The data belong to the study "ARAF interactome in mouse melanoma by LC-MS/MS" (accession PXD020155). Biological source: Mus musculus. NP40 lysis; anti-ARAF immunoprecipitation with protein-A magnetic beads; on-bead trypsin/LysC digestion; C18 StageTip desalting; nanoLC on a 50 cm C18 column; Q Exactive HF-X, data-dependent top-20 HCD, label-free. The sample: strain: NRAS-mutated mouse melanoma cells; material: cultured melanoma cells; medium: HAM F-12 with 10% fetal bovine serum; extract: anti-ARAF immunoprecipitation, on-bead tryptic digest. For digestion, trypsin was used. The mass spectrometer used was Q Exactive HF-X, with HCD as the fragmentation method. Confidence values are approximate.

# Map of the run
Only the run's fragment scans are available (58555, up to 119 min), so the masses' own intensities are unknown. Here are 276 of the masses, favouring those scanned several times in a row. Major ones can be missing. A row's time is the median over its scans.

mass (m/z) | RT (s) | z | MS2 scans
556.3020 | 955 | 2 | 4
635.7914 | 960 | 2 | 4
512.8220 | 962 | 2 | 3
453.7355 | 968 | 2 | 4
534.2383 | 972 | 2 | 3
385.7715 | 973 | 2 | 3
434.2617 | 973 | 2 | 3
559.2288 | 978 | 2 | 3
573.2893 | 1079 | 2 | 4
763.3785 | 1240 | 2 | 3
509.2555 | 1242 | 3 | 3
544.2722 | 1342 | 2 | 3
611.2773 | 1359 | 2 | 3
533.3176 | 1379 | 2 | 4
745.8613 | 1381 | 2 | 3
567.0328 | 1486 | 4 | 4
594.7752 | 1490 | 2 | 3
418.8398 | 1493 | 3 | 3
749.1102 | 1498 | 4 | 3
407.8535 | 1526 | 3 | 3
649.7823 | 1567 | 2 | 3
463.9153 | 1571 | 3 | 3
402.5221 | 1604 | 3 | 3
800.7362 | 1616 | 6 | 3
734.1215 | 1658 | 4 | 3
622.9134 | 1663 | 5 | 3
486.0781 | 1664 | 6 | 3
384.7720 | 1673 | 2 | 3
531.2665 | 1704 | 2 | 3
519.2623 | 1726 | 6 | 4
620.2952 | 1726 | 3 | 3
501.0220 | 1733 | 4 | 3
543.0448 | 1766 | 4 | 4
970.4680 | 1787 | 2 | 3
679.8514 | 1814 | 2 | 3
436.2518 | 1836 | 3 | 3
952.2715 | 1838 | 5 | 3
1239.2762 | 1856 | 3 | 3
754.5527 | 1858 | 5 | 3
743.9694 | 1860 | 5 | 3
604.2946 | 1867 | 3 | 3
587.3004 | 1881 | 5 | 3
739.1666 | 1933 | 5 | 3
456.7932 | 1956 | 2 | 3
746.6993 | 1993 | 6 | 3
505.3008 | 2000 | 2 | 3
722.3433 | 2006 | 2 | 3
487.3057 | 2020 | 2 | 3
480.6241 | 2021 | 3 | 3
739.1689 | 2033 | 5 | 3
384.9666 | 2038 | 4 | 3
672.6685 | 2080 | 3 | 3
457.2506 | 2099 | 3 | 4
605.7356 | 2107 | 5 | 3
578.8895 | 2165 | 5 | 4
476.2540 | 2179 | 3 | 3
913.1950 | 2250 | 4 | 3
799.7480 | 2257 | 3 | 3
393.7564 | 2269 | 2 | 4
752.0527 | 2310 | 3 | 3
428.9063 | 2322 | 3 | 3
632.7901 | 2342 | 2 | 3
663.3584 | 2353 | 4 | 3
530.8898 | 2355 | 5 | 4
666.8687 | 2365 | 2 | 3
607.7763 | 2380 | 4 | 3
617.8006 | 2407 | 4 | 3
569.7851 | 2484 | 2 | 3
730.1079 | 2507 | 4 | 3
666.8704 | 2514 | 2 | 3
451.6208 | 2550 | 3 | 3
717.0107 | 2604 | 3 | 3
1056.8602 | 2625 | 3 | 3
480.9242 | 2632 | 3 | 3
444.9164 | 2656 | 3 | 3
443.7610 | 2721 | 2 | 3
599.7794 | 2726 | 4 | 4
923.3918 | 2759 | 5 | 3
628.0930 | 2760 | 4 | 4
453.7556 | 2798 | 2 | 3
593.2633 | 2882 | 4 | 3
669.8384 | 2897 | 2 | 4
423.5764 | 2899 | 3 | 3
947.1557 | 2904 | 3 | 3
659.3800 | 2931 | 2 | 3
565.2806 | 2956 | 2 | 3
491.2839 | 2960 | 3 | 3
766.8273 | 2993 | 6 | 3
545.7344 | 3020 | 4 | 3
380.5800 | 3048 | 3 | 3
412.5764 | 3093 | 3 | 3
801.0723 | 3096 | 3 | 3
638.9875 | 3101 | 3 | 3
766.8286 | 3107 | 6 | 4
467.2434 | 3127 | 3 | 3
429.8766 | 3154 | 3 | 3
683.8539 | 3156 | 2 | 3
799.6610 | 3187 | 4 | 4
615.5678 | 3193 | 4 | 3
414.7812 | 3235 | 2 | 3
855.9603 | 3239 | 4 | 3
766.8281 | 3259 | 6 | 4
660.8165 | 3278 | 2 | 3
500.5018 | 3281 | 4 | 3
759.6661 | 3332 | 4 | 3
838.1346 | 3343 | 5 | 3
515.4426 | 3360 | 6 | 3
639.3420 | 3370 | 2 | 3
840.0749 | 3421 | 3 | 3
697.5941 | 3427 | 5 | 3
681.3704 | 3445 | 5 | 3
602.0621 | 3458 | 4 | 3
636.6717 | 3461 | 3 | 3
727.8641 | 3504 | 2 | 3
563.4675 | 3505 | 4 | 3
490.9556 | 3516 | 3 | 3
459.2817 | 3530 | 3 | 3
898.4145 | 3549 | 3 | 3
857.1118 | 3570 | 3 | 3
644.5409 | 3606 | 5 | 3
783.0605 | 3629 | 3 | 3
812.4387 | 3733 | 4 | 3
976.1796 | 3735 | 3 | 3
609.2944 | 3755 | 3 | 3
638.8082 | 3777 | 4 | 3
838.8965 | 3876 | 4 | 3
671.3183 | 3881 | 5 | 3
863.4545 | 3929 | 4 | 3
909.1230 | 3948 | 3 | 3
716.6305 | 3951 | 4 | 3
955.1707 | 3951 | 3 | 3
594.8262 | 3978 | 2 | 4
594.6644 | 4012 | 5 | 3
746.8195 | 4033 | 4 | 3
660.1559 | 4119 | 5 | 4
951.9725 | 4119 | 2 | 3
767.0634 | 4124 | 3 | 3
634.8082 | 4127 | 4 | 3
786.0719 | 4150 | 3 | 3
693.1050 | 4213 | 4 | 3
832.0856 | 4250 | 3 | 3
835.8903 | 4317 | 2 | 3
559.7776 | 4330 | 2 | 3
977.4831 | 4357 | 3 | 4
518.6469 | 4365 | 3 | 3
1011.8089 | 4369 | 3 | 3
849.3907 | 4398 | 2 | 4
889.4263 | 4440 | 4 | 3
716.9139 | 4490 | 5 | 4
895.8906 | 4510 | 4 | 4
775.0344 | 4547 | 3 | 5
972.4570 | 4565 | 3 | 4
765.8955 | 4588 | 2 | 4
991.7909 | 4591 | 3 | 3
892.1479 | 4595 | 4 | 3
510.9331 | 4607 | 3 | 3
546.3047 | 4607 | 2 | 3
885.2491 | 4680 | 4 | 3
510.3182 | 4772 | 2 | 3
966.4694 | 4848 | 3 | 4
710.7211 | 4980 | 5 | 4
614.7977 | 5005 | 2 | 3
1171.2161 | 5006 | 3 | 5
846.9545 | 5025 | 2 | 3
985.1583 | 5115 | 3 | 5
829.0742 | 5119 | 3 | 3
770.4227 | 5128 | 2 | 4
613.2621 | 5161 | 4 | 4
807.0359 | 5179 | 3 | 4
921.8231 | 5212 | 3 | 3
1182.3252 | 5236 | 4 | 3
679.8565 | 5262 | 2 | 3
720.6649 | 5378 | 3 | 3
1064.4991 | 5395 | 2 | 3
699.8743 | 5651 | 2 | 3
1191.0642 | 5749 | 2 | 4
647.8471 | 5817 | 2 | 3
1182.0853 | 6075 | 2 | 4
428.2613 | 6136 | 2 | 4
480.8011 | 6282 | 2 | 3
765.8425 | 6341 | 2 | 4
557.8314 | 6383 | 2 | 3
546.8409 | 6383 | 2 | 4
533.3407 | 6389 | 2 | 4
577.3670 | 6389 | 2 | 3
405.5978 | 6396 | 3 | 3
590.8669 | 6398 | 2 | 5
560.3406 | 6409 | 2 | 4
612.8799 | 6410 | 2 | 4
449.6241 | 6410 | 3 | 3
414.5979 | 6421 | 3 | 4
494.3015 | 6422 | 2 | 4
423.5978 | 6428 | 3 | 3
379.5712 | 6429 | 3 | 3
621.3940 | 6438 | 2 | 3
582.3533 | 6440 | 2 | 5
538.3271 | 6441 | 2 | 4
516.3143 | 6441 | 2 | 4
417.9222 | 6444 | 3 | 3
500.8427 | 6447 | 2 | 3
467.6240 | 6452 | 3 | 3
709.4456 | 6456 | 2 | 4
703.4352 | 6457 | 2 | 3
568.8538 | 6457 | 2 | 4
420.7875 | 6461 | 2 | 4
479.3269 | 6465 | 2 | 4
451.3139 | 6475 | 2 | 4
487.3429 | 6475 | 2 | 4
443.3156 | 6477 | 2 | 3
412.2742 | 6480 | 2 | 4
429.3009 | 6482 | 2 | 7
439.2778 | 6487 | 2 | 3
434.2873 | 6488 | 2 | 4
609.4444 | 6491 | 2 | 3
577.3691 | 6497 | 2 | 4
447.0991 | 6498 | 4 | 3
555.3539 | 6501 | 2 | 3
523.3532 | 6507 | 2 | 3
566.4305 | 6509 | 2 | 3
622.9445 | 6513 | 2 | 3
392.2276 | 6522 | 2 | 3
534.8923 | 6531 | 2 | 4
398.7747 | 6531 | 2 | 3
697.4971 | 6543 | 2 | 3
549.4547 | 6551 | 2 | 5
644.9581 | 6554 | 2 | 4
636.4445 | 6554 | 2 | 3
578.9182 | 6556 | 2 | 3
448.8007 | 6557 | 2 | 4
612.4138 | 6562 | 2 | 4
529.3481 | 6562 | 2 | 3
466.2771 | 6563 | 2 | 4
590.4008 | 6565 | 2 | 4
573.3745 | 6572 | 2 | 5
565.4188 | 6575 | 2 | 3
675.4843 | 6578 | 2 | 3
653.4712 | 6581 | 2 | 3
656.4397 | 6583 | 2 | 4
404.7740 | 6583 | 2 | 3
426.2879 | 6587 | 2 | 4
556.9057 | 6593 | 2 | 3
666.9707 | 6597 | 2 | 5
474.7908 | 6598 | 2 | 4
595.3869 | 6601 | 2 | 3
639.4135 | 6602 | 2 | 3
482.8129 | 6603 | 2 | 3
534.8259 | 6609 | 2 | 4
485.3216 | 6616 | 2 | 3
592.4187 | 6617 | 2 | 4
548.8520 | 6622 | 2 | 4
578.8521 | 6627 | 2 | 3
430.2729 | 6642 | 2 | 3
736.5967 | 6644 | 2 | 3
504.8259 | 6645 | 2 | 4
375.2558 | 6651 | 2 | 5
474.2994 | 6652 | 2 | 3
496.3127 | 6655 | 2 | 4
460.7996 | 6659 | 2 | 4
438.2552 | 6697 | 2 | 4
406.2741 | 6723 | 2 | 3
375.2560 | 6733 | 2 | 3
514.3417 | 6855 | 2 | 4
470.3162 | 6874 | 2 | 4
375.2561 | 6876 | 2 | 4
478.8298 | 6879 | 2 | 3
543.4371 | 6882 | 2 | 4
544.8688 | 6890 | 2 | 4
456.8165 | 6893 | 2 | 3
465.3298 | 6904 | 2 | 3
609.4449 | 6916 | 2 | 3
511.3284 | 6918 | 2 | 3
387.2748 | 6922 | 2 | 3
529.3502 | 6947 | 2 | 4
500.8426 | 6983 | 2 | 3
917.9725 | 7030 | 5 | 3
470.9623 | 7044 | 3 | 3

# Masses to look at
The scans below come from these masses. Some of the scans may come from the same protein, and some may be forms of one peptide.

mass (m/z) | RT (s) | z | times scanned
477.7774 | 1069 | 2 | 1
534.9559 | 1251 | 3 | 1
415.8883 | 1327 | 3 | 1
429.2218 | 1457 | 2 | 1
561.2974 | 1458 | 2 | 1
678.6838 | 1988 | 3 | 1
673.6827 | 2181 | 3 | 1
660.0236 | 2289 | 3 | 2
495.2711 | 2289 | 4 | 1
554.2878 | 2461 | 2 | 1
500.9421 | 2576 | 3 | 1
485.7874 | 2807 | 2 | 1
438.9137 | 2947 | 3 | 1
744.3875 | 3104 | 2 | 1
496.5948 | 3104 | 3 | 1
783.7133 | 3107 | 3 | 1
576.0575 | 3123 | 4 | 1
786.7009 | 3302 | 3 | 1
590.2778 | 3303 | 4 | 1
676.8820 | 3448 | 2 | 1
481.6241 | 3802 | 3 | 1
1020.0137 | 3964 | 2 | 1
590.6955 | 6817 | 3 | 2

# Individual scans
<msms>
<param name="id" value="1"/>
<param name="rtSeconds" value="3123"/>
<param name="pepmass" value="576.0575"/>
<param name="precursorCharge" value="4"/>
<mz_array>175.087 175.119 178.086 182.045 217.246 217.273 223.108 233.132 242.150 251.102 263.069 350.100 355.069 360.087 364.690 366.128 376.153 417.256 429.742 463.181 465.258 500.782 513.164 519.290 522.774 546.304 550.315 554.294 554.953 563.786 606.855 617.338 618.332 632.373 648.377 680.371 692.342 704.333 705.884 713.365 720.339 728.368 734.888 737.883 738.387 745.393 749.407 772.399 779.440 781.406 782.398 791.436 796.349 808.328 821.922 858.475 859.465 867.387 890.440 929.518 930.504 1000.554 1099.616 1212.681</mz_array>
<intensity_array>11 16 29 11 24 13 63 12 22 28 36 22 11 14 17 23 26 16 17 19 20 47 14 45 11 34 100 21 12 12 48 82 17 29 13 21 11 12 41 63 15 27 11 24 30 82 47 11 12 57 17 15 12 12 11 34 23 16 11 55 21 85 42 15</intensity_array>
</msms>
Leading candidate: SGGPHGAGVLGVHLEGPFISREK (90%)
Source protein: N-acetylglucosamine-6-phosphate deacetylase (Amdhd2, Q8JZV7)
Ion assignments: 519.290: y4; 632.373: y5 +I; 779.440: y6 +F; 734.888: y13++; 791.436: y14++ +L; 554.294: y22++++; 720.339: b9; 890.440: b11 +LG; 563.786: b13++ +VH; 713.365: b16++ +LEG; 858.475: y7-H2O; 859.465: y7-NH3; 429.742: y7-H2O++; 522.774: y9-H2O++; 692.342: a9
Likely interfering peptide: YSDM(ox)IVAAIQAEKNR/3 at m/z 575.63, with 175.119: y1; 251.102: b2; 366.128: b3; 417.256: y3; 513.164: b4; 617.338: y5; 745.393: y6; 796.349: b7; 867.387: b8; 929.518: y8; 1000.554: y9; 1099.616: y10

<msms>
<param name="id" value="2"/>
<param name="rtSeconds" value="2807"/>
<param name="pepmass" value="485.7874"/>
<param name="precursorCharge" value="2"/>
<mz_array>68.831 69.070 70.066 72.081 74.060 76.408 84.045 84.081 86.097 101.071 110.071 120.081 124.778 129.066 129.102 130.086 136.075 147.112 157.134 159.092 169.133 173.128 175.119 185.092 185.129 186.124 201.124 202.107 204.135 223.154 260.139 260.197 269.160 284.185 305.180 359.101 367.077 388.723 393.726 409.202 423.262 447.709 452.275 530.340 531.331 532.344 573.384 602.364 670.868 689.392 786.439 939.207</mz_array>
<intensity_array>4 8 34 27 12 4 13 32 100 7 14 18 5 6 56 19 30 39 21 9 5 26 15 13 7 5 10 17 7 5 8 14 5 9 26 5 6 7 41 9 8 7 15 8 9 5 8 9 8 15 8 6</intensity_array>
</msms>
Leading candidate: ALPSASLVGR (80%)
Source protein: Death-inducer obliterator 1 (Dido1, Q8C9B9), if the peptide is right
Ion assignments: 175.119: y1 +R; 531.331: y5; 602.364: y6 +A; 689.392: y7 +S; 786.439: y8 +P; 393.726: y8++; 185.129: b2 +AL; 157.134: a2; 70.066: imm P; 72.081: imm V; 86.097: imm L/I

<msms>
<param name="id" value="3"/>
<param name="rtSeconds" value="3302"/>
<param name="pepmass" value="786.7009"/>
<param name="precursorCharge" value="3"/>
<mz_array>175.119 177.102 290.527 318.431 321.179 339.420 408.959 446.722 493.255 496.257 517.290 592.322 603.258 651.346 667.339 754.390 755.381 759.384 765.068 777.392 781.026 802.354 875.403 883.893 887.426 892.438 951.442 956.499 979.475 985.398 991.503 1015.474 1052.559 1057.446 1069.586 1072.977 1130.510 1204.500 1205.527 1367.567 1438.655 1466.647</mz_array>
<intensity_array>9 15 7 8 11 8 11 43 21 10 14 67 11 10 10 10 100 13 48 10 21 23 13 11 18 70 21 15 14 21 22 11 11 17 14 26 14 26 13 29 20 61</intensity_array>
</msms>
Leading candidate: VNDQEGREEFYVHYVGFNR (99%)
Source protein: Histone acetyltransferase KAT8 (Kat8, Q9D1P2)
Ion assignments: 175.119: y1 +R; 493.255: y4 +GFN; 592.322: y5 +V; 755.381: y6 +Y; 892.438: y7 +H; 446.722: y7++; 991.503: y8 +V; 496.257: y8++; 951.442: y15++; 1015.474: y16++ +Q; 1072.977: y17++ +D; 1057.446: b9; 1204.500: b10 +F; 1367.567: b11 +Y; 1466.647: b12 +V; 802.354: b13++ +H; 883.893: b14++ +Y; 875.403: y7-NH3; 1438.655: a12; 781.026: precursor-NH3+++

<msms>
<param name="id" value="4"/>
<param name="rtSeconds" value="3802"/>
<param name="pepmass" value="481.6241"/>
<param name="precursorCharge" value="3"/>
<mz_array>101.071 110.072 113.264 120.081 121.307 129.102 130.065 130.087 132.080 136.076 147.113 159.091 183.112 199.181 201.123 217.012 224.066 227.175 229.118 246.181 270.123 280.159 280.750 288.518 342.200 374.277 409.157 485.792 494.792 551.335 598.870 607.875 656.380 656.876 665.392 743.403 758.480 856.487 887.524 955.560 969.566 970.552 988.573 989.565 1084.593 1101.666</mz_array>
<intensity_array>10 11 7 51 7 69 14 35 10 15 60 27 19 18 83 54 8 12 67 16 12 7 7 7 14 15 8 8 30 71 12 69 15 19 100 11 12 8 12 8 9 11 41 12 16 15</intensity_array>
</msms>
Leading candidate: IDILTELRDKVK (99%)
Source protein: Kinesin-like protein KIF2A (Kif2a, P28740)
Ion assignments: 147.113: y1 +K; 246.181: y2 +V; 374.277: y3 +K; 758.480: y6 +LRD; 887.524: y7 +E; 988.573: y8 +T; 494.792: y8++; 1101.666: y9 +L; 551.335: y9++; 607.875: y10++ +I; 665.392: y11++ +D; 229.118: b2 +ID; 342.200: b3 +I; 129.102: y1-H2O; 130.087: y1-NH3; 970.552: y8-H2O; 485.792: y8-H2O++; 598.870: y10-H2O++; 656.380: y11-H2O++; 656.876: y11-NH3++; 201.123: a2; 199.181: int. IL-CO; 227.175: int. IL

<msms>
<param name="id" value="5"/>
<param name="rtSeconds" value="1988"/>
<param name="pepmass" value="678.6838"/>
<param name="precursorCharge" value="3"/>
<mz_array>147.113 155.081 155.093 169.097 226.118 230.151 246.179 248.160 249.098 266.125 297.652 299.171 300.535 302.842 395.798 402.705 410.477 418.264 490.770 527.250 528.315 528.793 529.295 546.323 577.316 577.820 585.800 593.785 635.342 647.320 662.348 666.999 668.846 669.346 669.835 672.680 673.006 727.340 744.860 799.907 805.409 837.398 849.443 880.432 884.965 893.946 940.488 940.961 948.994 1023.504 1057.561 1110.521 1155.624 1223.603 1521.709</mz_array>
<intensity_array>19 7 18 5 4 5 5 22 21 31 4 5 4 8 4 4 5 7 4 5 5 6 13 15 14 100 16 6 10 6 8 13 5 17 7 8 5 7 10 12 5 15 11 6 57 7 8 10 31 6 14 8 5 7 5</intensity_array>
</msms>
Leading candidate: HQAVQLPREGQEDQGLTK (99%)
Source protein: Polypyrimidine tract-binding protein 3 (Ptbp3, Q8BHD7)
Ion assignments: 147.113: y1 +K; 248.160: y2 +T; 418.264: y4 +GL; 546.323: y5 +Q; 799.907: y14++; 849.443: y15++ +V; 884.965: y16++ +A; 948.994: y17++ +Q; 266.125: b2 +HQ; 744.860: b13++; 837.398: b15++ +QG; 893.946: b16++ +L; 230.151: y2-H2O; 528.315: y5-H2O; 529.295: y5-NH3; 940.488: y17-NH3++; 249.098: b2-NH3; 672.680: precursor-H2O+++; 673.006: precursor-NH3+++; 299.171: int. QAV

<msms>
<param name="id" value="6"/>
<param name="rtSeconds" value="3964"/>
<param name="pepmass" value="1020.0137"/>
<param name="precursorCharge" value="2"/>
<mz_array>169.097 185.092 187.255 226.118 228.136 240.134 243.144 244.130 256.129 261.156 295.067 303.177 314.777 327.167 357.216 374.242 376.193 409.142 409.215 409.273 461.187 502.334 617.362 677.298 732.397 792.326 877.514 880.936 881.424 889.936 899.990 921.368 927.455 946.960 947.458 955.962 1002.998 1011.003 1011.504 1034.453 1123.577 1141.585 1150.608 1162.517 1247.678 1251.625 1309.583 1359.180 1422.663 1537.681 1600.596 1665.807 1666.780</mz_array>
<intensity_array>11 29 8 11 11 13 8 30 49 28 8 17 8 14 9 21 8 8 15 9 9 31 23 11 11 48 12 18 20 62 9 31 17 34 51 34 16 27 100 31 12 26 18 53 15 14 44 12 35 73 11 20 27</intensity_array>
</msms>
Leading candidate: (ac)-SRNYNDELQFLDKINK (99%)
Source protein: RNA-splicing ligase RtcB homolog (Rtcb, Q99LF4)
Ion assignments: 261.156: y2 +NK; 374.242: y3 +I; 502.334: y4 +K; 617.362: y5 +D; 877.514: y7 +FL; 677.298: b5; 792.326: b6 +D; 921.368: b7 +E; 1034.453: b8 +L; 1162.517: b9 +Q; 1309.583: b10 +F; 1422.663: b11 +L; 1537.681: b12 +D; 889.936: b14++ +KI; 946.960: b15++ +N; 243.144: y2-H2O; 244.130: y2-NH3; 357.216: y3-NH3; 880.936: b14-H2O++; 881.424: b14-NH3++; 1011.003: precursor-H2O++; 1011.504: precursor-NH3++; 228.136: int. IN; 947.458: b15++ M+1

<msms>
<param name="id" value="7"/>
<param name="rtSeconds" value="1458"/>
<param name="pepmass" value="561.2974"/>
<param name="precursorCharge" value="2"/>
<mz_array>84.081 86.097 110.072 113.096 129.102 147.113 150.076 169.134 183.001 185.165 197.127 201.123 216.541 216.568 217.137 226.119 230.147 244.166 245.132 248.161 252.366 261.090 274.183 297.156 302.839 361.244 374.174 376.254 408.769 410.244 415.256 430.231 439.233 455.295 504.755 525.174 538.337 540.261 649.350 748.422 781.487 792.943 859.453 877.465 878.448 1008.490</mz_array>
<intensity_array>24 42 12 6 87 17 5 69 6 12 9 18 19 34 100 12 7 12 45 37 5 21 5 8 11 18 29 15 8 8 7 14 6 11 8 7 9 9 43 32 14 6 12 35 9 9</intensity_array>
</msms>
Leading candidate: LMEVSADKTK (99%)
Source protein: Lupus La protein homolog (Ssb, P32067)
Ion assignments: 147.113: y1 +K; 248.161: y2 +T; 376.254: y3 +K; 649.350: y6 +SAD; 748.422: y7 +V; 877.465: y8 +E; 439.233: y8++; 1008.490: y9 +M; 504.755: y9++; 245.132: b2 +LM; 374.174: b3 +E; 129.102: y1-H2O; 230.147: y2-H2O; 859.453: y8-H2O; 430.231: y8-H2O++; 217.137: a2; 261.090: int. ME; 84.081: imm K-NH3; 86.097: imm L/I

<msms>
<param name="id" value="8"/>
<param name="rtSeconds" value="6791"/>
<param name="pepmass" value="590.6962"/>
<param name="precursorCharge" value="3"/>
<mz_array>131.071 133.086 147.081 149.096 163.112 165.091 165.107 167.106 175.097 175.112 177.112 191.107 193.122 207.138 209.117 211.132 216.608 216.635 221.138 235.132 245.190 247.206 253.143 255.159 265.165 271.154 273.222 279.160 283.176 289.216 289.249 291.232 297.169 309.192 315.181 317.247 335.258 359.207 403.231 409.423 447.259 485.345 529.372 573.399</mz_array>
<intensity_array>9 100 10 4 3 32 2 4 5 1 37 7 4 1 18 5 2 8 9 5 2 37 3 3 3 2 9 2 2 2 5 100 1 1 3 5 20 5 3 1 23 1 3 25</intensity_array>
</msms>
Leading candidate: unidentified

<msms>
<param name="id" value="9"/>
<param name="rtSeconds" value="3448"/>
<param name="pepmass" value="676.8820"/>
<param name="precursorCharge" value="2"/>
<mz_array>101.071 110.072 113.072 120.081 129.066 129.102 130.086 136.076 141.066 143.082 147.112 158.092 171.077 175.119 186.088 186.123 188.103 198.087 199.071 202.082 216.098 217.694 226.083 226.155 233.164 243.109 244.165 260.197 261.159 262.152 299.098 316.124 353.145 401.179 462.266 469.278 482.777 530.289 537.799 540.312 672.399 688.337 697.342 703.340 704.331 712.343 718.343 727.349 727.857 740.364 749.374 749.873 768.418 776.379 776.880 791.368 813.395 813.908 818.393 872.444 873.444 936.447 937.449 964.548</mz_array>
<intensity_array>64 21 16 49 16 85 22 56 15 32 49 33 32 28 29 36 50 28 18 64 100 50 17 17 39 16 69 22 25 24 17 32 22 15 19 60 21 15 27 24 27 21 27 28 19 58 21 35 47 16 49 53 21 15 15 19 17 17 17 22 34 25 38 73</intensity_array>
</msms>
Leading candidate: IFQPVVEAPGAPK (99%)
Source protein: Death-inducer obliterator 1 (Dido1, Q8C9B9)
Ion assignments: 147.112: y1 +K; 244.165: y2 +P; 469.278: y5 +PGA; 540.312: y6 +A; 768.418: y8 +VE; 964.548: y10 +PV; 482.777: y10++; 261.159: b2 +IF; 129.102: y1-H2O; 130.086: y1-NH3; 226.155: y2-H2O; 262.152: y6-NH3++; 537.799: y11-H2O++; 233.164: a2; 101.071: imm Q; 120.081: imm F

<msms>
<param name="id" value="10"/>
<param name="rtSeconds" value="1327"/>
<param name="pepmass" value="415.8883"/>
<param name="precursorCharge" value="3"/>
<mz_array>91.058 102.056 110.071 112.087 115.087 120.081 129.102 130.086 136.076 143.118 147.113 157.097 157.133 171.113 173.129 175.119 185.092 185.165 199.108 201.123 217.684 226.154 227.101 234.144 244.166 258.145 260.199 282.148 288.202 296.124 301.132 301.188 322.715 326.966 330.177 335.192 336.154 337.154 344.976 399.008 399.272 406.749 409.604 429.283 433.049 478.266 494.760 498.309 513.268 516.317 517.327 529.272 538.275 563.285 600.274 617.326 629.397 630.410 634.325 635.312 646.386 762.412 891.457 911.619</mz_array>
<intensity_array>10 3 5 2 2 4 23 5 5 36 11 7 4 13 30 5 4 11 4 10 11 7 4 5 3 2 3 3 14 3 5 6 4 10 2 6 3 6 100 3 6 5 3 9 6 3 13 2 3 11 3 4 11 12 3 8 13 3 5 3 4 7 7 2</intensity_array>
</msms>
Leading candidate: AVSPEKAPMTSK (99%)
Source protein: Treacle protein (Tcof1, O08784)
Ion assignments: 147.113: y1 +K; 234.144: y2 +S; 335.192: y3 +T; 563.285: y5 +PM; 282.148: y5++; 634.325: y6 +A; 762.412: y7 +K; 891.457: y8 +E; 494.760: y9++ +P; 330.177: y9+++; 538.275: y10++ +S; 171.113: b2 +AV; 258.145: b3 +S; 129.102: y1-H2O; 130.086: y1-NH3; 529.272: y10-H2O++; 143.118: a2; 102.056: imm E

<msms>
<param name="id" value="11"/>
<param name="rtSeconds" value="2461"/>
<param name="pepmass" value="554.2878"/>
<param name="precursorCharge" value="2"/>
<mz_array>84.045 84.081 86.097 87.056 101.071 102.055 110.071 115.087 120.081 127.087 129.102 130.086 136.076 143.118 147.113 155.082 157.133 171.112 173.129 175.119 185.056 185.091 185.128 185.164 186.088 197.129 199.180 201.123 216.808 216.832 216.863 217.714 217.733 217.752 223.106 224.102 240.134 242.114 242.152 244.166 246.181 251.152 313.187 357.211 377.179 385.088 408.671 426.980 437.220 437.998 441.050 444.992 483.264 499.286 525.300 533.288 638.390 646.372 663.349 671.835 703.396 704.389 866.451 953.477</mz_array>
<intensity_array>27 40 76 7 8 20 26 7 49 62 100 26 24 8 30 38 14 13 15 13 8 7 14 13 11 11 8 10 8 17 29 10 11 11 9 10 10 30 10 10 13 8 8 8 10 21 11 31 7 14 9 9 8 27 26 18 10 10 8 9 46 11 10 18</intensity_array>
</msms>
Leading candidate: GPSYGLSAEVK (99%)
Source protein: Calponin-3 (Cnn3, Q9DAW9) (or a close relative)
Ion assignments: 147.113: y1 +K; 246.181: y2 +V; 533.288: y5 +SAE; 646.372: y6 +L; 703.396: y7 +G; 866.451: y8 +Y; 953.477: y9 +S; 155.082: b2 +GP; 242.114: b3 +S; 129.102: y1-H2O; 130.086: y1-NH3; 357.211: y3-H2O; 224.102: b3-H2O; 127.087: a2; 84.045: imm E-H2O; 84.081: imm K-NH3; 86.097: imm L/I; 102.055: imm E; 136.076: imm Y

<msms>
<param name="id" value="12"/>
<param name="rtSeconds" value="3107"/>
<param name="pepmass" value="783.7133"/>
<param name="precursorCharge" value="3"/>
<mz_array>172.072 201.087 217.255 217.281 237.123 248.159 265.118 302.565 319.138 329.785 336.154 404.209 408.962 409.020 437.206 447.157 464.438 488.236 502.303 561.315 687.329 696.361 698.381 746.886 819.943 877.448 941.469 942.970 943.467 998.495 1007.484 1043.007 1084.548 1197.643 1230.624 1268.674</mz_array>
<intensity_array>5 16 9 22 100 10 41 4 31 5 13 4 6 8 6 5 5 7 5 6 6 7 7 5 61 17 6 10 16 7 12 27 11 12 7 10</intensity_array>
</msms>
Leading candidate: TYAEMDPTTAALEKEHEAITK (99%)
Source protein: Histone acetyltransferase KAT8 (Kat8, Q9D1P2)
Ion assignments: 248.159: y2 +TK; 561.315: y5 +EAI; 698.381: y6 +H; 1084.548: y9 +EKE; 1197.643: y10 +L; 1268.674: y11 +A; 819.943: y15++; 877.448: y16++ +D; 942.970: y17++ +M; 1007.484: y18++ +E; 1043.007: y19++ +A; 265.118: b2 +TY; 336.154: b3 +A; 998.495: y18-H2O++; 237.123: a2; 201.087: int. AE; 943.467: y17++ M+1

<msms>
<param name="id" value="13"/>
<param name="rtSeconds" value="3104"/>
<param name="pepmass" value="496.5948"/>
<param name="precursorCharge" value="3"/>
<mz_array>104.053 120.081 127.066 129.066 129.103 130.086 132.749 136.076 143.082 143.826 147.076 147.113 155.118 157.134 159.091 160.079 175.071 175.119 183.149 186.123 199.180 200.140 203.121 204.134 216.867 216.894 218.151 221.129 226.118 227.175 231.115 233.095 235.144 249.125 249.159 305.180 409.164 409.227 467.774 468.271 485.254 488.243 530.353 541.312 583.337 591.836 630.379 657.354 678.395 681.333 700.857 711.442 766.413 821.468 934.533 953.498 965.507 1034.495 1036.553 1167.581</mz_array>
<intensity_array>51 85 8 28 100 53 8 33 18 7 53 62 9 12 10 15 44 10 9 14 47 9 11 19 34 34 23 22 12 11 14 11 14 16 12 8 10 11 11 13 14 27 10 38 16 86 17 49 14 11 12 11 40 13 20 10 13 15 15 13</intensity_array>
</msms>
Leading candidate: SSMTFLTRQAFAK (99%)
Source protein: RNA-splicing ligase RtcB homolog (Rtcb, Q99LF4)
Ion assignments: 147.113: y1 +K; 218.151: y2 +A; 821.468: y7; 934.533: y8 +L; 467.774: y8++; 541.312: y9++ +F; 591.836: y10++ +T; 657.354: y11++ +M; 175.071: b2 +SS; 129.103: y1-H2O; 130.086: y1-NH3; 200.140: y2-H2O; 1034.495: b9-H2O; 147.076: a2; 221.129: int. TF-CO; 233.095: int. MT; 249.125: int. TF; 104.053: imm M; 120.081: imm F

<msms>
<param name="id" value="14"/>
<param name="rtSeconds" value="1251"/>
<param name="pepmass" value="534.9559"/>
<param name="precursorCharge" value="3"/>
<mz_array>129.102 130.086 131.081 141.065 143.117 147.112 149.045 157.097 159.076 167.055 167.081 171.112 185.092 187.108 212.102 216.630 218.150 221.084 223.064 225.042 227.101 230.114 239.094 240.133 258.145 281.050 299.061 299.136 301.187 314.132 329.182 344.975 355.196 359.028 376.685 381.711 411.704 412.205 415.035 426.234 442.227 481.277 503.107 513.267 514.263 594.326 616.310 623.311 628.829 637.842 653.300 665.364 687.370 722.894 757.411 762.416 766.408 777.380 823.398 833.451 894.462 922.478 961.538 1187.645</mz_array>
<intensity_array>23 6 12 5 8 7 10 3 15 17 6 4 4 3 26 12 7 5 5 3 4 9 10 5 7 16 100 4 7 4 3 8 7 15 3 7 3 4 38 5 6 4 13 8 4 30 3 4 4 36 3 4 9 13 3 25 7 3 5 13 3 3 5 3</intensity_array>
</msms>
Leading candidate: ASAVSPEKAPMTSKAK (99%)
Source protein: Treacle protein (Tcof1, O08784)
Ion assignments: 147.112: y1 +K; 218.150: y2 +A; 665.364: y6; 762.416: y7 +P; 381.711: y7++; 833.451: y8 +A; 481.277: y9++ +K; 1187.645: y11 +PE; 594.326: y11++; 637.842: y12++ +S; 687.370: y13++ +V; 722.894: y14++ +A; 766.408: y15++ +S; 159.076: b2 +AS; 230.114: b3 +A; 329.182: b4 +V; 513.267: b6 +SP; 129.102: y1-H2O; 130.086: y1-NH3; 757.411: y15-H2O++; 141.065: b2-H2O; 212.102: b3-H2O; 131.081: a2; 301.187: a4; 240.133: int. SAV-H2O; 258.145: int. SAV; 314.132: int. SPE; 355.196: int. PEK; 426.234: int. PEKA; 442.227: int. SPEK; 616.310: int. PMTSKA

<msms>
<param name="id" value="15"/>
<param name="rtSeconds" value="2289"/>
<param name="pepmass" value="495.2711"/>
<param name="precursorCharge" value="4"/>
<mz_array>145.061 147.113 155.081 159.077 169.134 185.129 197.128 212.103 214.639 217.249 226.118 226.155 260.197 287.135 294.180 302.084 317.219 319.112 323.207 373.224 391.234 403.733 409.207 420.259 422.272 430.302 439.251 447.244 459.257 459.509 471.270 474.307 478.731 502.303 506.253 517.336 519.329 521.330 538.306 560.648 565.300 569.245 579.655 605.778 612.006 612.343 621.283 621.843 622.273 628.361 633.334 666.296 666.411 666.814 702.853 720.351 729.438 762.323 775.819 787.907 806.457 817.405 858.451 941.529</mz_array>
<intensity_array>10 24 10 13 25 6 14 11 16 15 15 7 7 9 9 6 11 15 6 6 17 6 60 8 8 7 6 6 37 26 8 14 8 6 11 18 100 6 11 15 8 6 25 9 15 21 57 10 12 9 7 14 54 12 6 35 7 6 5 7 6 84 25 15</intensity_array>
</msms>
Leading candidate: GSPGPQGAKEKPDGELLGIK (90%)
Source protein: Treacle protein (Tcof1, O08784)
Ion assignments: 147.113: y1 +K; 260.197: y2 +I; 317.219: y3 +G; 430.302: y4 +L; 941.529: y9; 471.270: y9++; 560.648: y16+++; 579.655: y17+++ +G; 612.006: y18+++ +P; 459.257: y18++++; 145.061: b2 +GS; 459.509: y18++++ M+1; 612.343: y18+++ M+1

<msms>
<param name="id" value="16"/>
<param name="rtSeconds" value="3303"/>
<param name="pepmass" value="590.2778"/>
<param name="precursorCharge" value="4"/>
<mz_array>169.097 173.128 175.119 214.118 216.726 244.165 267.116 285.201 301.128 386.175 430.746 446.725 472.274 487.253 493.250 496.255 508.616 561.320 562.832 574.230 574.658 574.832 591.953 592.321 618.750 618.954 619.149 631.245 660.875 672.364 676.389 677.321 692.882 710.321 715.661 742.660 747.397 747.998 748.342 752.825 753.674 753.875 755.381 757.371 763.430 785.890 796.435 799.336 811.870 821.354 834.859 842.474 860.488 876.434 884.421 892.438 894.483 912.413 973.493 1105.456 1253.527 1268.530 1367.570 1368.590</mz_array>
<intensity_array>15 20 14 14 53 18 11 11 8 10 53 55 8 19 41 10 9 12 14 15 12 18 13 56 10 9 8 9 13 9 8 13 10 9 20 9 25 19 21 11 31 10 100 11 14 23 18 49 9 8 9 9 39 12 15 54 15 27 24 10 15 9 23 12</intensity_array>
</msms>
The same neutral mass as scan 3, at another charge and at about the same time. Shared peaks include scan 3's b11, y1, y4, y5, y6, y7, y7++ and y8++.
Leading candidate: VNDQEGREEFYVHYVGFNR (99%)
Source protein: Histone acetyltransferase KAT8 (Kat8, Q9D1P2)
Ion assignments: 175.119: y1 +R; 493.250: y4 +GFN; 592.321: y5 +V; 755.381: y6 +Y; 892.438: y7 +H; 446.725: y7++; 496.255: y8++ +V; 677.321: y16+++; 715.661: y17+++ +D; 753.674: y18+++ +N; 214.118: b2 +VN; 1367.570: b11

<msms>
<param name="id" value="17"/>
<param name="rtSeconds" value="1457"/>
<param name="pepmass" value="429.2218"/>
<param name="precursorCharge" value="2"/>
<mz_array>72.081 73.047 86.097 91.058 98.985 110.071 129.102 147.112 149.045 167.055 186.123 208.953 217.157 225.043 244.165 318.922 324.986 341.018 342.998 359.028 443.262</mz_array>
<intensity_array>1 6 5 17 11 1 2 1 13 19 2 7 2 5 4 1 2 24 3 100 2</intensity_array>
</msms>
Leading candidate: GDLEAGAPK (75%)
Source protein: Treacle protein (Tcof1, O08784), if the peptide is right
Ion assignments: 147.112: y1 +K; 244.165: y2 +P; 443.262: y5 +AGA; 129.102: y1-H2O; 86.097: imm L/I

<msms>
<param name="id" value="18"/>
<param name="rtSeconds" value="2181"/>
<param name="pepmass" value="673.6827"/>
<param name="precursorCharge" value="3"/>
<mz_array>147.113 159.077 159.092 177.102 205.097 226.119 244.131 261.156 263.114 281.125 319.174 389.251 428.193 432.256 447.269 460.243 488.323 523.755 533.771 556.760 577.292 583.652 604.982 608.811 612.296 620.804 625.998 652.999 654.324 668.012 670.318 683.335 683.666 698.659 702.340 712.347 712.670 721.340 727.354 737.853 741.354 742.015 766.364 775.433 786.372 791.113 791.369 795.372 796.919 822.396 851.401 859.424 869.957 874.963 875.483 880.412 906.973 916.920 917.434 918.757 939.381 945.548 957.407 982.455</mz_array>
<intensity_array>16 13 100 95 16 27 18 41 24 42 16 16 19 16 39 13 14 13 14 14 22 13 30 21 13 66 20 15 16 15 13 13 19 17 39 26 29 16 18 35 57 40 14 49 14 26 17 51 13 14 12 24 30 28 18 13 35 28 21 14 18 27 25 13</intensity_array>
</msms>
Leading candidate: (ac)-THFNKGPSYGLSAEVKNK (99%)
Source protein: Calponin-3 (Cnn3, Q9DAW9)
Ion assignments: 147.113: y1 +K; 261.156: y2 +N; 389.251: y3 +K; 488.323: y4 +V; 775.433: y7 +SAE; 869.957: y16++; 625.998: y17+++ +H; 281.125: b2 +(ac)-TH; 428.193: b3 +F; 727.354: b6 +NKG; 766.364: b14++; 244.131: y2-NH3; 263.114: b2-H2O; 668.012: precursor-NH3+++

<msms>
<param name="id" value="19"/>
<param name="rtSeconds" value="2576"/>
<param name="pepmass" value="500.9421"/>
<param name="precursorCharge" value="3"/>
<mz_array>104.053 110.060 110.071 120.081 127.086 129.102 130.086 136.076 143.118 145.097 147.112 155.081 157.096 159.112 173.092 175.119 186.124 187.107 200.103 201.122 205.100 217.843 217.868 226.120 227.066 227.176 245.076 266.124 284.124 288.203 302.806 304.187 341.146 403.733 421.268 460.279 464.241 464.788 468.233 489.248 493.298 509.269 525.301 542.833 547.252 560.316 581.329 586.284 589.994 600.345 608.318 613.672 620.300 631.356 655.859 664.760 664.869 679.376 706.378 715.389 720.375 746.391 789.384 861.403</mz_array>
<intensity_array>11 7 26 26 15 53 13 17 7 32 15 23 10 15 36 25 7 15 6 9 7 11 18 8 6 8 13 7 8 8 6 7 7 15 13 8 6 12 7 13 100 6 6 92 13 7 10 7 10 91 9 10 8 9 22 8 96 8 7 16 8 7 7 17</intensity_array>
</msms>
Leading candidate: ATEDVGSGVALVARR (99%)
Source protein: N-acetylglucosamine-6-phosphate deacetylase (Amdhd2, Q8JZV7)
Ion assignments: 175.119: y1 +R; 421.268: y8++; 464.788: y9++ +S; 493.298: y10++ +G; 542.833: y11++ +V; 600.345: y12++ +D; 664.869: y13++ +E; 715.389: y14++ +T; 173.092: b2 +AT; 655.859: y13-H2O++; 155.081: b2-H2O; 284.124: b3-H2O; 145.097: a2; 129.102: int. VG-CO; 157.096: int. VG; 227.066: int. ED-H2O; 245.076: int. ED
Likely interfering peptide: MGRFQVSVTMDDAQKER/4 at m/z 500.24, with 560.316: y4; 620.300: b5; 631.356: y5; 861.403: y7

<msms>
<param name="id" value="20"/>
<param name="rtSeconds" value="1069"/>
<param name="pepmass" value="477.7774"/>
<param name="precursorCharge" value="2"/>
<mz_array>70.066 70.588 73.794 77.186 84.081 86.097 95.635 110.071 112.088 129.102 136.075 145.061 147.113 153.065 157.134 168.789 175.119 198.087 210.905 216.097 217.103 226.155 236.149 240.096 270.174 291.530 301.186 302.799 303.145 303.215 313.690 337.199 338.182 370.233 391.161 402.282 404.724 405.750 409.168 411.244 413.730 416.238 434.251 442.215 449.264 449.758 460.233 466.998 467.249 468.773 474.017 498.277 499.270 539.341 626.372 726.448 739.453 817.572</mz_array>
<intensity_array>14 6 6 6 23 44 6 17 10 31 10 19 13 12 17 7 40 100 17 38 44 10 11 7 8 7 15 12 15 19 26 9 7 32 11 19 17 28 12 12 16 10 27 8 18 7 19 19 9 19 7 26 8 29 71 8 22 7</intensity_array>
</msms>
Leading candidate: GSALSHVRK (99%)
Source protein: Protein LSM12 (Lsm12, Q9D0R8)
Ion assignments: 147.113: y1 +K; 303.215: y2 +R; 402.282: y3 +V; 539.341: y4 +H; 270.174: y4++; 626.372: y5 +S; 313.690: y5++; 739.453: y6 +L; 370.233: y6++; 405.750: y7++ +A; 449.264: y8++ +S; 145.061: b2 +GS; 216.097: b3 +A; 404.724: b8++; 129.102: y1-H2O; 198.087: b3-H2O; 468.773: precursor-H2O++; 338.182: int. LSH; 84.081: imm K-NH3; 86.097: imm L/I; 110.071: imm H; 112.088: imm R-NH3

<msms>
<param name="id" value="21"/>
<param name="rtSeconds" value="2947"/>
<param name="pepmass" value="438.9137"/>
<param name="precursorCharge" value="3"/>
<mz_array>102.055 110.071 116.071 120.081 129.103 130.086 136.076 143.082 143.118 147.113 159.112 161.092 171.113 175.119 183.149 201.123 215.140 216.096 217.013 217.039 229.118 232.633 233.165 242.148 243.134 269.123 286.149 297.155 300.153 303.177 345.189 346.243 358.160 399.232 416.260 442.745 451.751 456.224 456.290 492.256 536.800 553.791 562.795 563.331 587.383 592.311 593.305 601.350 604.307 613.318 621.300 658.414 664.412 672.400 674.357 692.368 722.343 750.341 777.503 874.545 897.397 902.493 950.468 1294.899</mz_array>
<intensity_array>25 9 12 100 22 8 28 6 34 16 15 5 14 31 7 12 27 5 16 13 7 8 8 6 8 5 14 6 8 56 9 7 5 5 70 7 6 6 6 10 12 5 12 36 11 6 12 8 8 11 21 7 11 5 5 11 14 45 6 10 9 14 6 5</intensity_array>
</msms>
Leading candidate: LEGLEDALQKAK (99%)
Source protein: Keratin, type II cytoskeletal 6A (Krt6a, P50446) (or a close relative), a common contaminant
Ion assignments: 147.113: y1 +K; 346.243: y3 +KA; 587.383: y5 +LQ; 658.414: y6 +A; 902.493: y8 +ED; 451.751: y8++; 536.800: y10++ +GL; 243.134: b2 +LE; 300.153: b3 +G; 129.103: y1-H2O; 130.086: y1-NH3; 201.123: y2-NH3; 456.290: y4-H2O; 442.745: y8-H2O++; 592.311: y11-H2O++; 215.140: a2; 102.055: imm E
Likely interfering peptide: STRFEEFLQR/3 at m/z 438.23, with 175.119: y1; 303.177: y2; 345.189: b3; 416.260: y3; 492.256: b4; 563.331: y4; 621.300: b5; 692.368: y5; 750.341: b6

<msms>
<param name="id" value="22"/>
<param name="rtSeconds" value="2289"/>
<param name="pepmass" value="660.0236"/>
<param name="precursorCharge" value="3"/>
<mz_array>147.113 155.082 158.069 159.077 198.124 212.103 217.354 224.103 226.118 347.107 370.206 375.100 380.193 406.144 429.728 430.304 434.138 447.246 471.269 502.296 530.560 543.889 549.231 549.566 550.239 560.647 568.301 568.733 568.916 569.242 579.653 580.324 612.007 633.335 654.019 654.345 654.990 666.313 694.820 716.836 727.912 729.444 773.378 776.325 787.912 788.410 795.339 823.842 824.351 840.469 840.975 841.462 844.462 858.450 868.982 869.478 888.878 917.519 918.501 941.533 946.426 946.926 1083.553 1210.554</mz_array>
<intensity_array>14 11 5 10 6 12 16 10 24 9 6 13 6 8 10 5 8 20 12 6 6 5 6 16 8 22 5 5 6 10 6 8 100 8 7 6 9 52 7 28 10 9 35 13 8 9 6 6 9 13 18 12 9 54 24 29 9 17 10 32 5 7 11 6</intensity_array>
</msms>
The same neutral mass as scan 15, at another charge and at about the same time. The peaks in common include scan 15's y1, y4, y9, y9++, y17+++ and y18+++.
Leading candidate: GSPGPQGAKEKPDGELLGIK (90%)
Source protein: Treacle protein (Tcof1, O08784)
Ion assignments: 147.113: y1 +K; 430.304: y4 +LGI; 729.444: y7 +GEL; 941.533: y9 +PD; 471.269: y9++; 727.912: y14++; 840.469: y16++ +PQ; 868.982: y17++ +G; 579.653: y17+++; 917.519: y18++ +P; 612.007: y18+++; 224.103: b3-H2O; 654.019: precursor-H2O+++; 654.345: precursor-NH3+++; 840.975: y16++ M+1; 869.478: y17++ M+1

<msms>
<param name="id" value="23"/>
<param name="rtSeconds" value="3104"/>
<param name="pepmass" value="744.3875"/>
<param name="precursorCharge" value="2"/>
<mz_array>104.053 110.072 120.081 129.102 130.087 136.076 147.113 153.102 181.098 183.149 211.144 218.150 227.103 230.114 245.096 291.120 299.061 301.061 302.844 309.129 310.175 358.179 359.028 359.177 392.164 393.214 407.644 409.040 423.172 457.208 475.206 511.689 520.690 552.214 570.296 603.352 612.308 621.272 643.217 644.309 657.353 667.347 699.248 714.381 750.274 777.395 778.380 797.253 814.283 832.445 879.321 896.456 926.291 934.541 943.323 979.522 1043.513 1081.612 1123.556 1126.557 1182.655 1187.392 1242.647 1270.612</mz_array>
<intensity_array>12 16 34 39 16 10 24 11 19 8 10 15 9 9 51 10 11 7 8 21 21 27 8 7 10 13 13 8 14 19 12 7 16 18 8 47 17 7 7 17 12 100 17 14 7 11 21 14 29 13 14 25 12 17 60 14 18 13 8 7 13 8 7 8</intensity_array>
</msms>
The same neutral mass as scan 13, at another charge and at about the same time. Recurring here: scan 13's y1, y2, y8 and y11++.
Leading candidate: SSMTFLTRQAFAK (99%)
Source protein: RNA-splicing ligase RtcB homolog (Rtcb, Q99LF4)
Ion assignments: 147.113: y1 +K; 218.150: y2 +A; 934.541: y8; 1081.612: y9 +F; 1182.655: y10 +T; 657.353: y11++ +M; 1123.556: b10; 1270.612: b11 +F; 129.102: y1-H2O; 130.087: y1-NH3; 104.053: imm M; 120.081: imm F

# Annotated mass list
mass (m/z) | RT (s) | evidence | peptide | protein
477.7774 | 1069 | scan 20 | GSALSHVRK | Lsm12
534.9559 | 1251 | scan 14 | ASAVSPEKAPMTSKAK | Tcof1
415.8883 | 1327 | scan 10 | AVSPEKAPMTSK | Tcof1
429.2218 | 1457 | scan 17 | GDLEAGAPK (uncertain) | Tcof1, if the peptide is right
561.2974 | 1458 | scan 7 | LMEVSADKTK | Ssb
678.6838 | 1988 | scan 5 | HQAVQLPREGQEDQGLTK | Ptbp3
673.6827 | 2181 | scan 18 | (ac)-THFNKGPSYGLSAEVKNK | Cnn3
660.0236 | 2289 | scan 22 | GSPGPQGAKEKPDGELLGIK | Tcof1
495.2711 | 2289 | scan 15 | GSPGPQGAKEKPDGELLGIK | Tcof1
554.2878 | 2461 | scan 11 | GPSYGLSAEVK | Cnn3 (or a close relative)
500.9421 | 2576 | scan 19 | ATEDVGSGVALVARR | Amdhd2
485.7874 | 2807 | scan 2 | ALPSASLVGR (uncertain) | Dido1, if the peptide is right
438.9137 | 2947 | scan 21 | LEGLEDALQKAK | Krt6a (or a close relative), a contaminant
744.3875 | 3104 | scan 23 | SSMTFLTRQAFAK | Rtcb
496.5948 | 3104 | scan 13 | SSMTFLTRQAFAK | Rtcb
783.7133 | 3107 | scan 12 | TYAEMDPTTAALEKEHEAITK | Kat8
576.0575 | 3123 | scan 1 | SGGPHGAGVLGVHLEGPFISREK | Amdhd2
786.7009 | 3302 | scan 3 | VNDQEGREEFYVHYVGFNR | Kat8
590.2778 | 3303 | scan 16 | VNDQEGREEFYVHYVGFNR | Kat8
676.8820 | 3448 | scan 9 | IFQPVVEAPGAPK | Dido1
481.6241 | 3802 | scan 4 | IDILTELRDKVK | Kif2a
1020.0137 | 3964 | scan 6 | (ac)-SRNYNDELQFLDKINK | Rtcb
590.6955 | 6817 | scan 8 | unknown | -

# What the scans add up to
- Scans 1 and 19: 2 peptides of N-acetylglucosamine-6-phosphate deacetylase (Amdhd2, Q8JZV7). These scans cover residues 83-97 and 129-151 of its 409 residues.
- Scans 3, 12 and 16: 2 peptides of Histone acetyltransferase KAT8 (Kat8, Q9D1P2). These scans cover residues 80-98 and 155-175 of its 458 residues.
- Scans 6, 13 and 23: 2 peptides of RNA-splicing ligase RtcB homolog (Rtcb, Q99LF4). These scans cover residues 2-17 and 322-334 of its 505 residues.
- Scans 10, 14, 15 and 22: 3 peptides of Treacle protein (Tcof1, O08784). These scans cover residues 1212-1227 and 1241-1260 of its 1320 residues. Scan 17 may belong here too.
- Scans 11 and 18: 2 peptides of Calponin-3 (Cnn3, Q9DAW9). These scans cover residues 2-19 of its 330 residues. 1 of the peptides could also come from a close relative.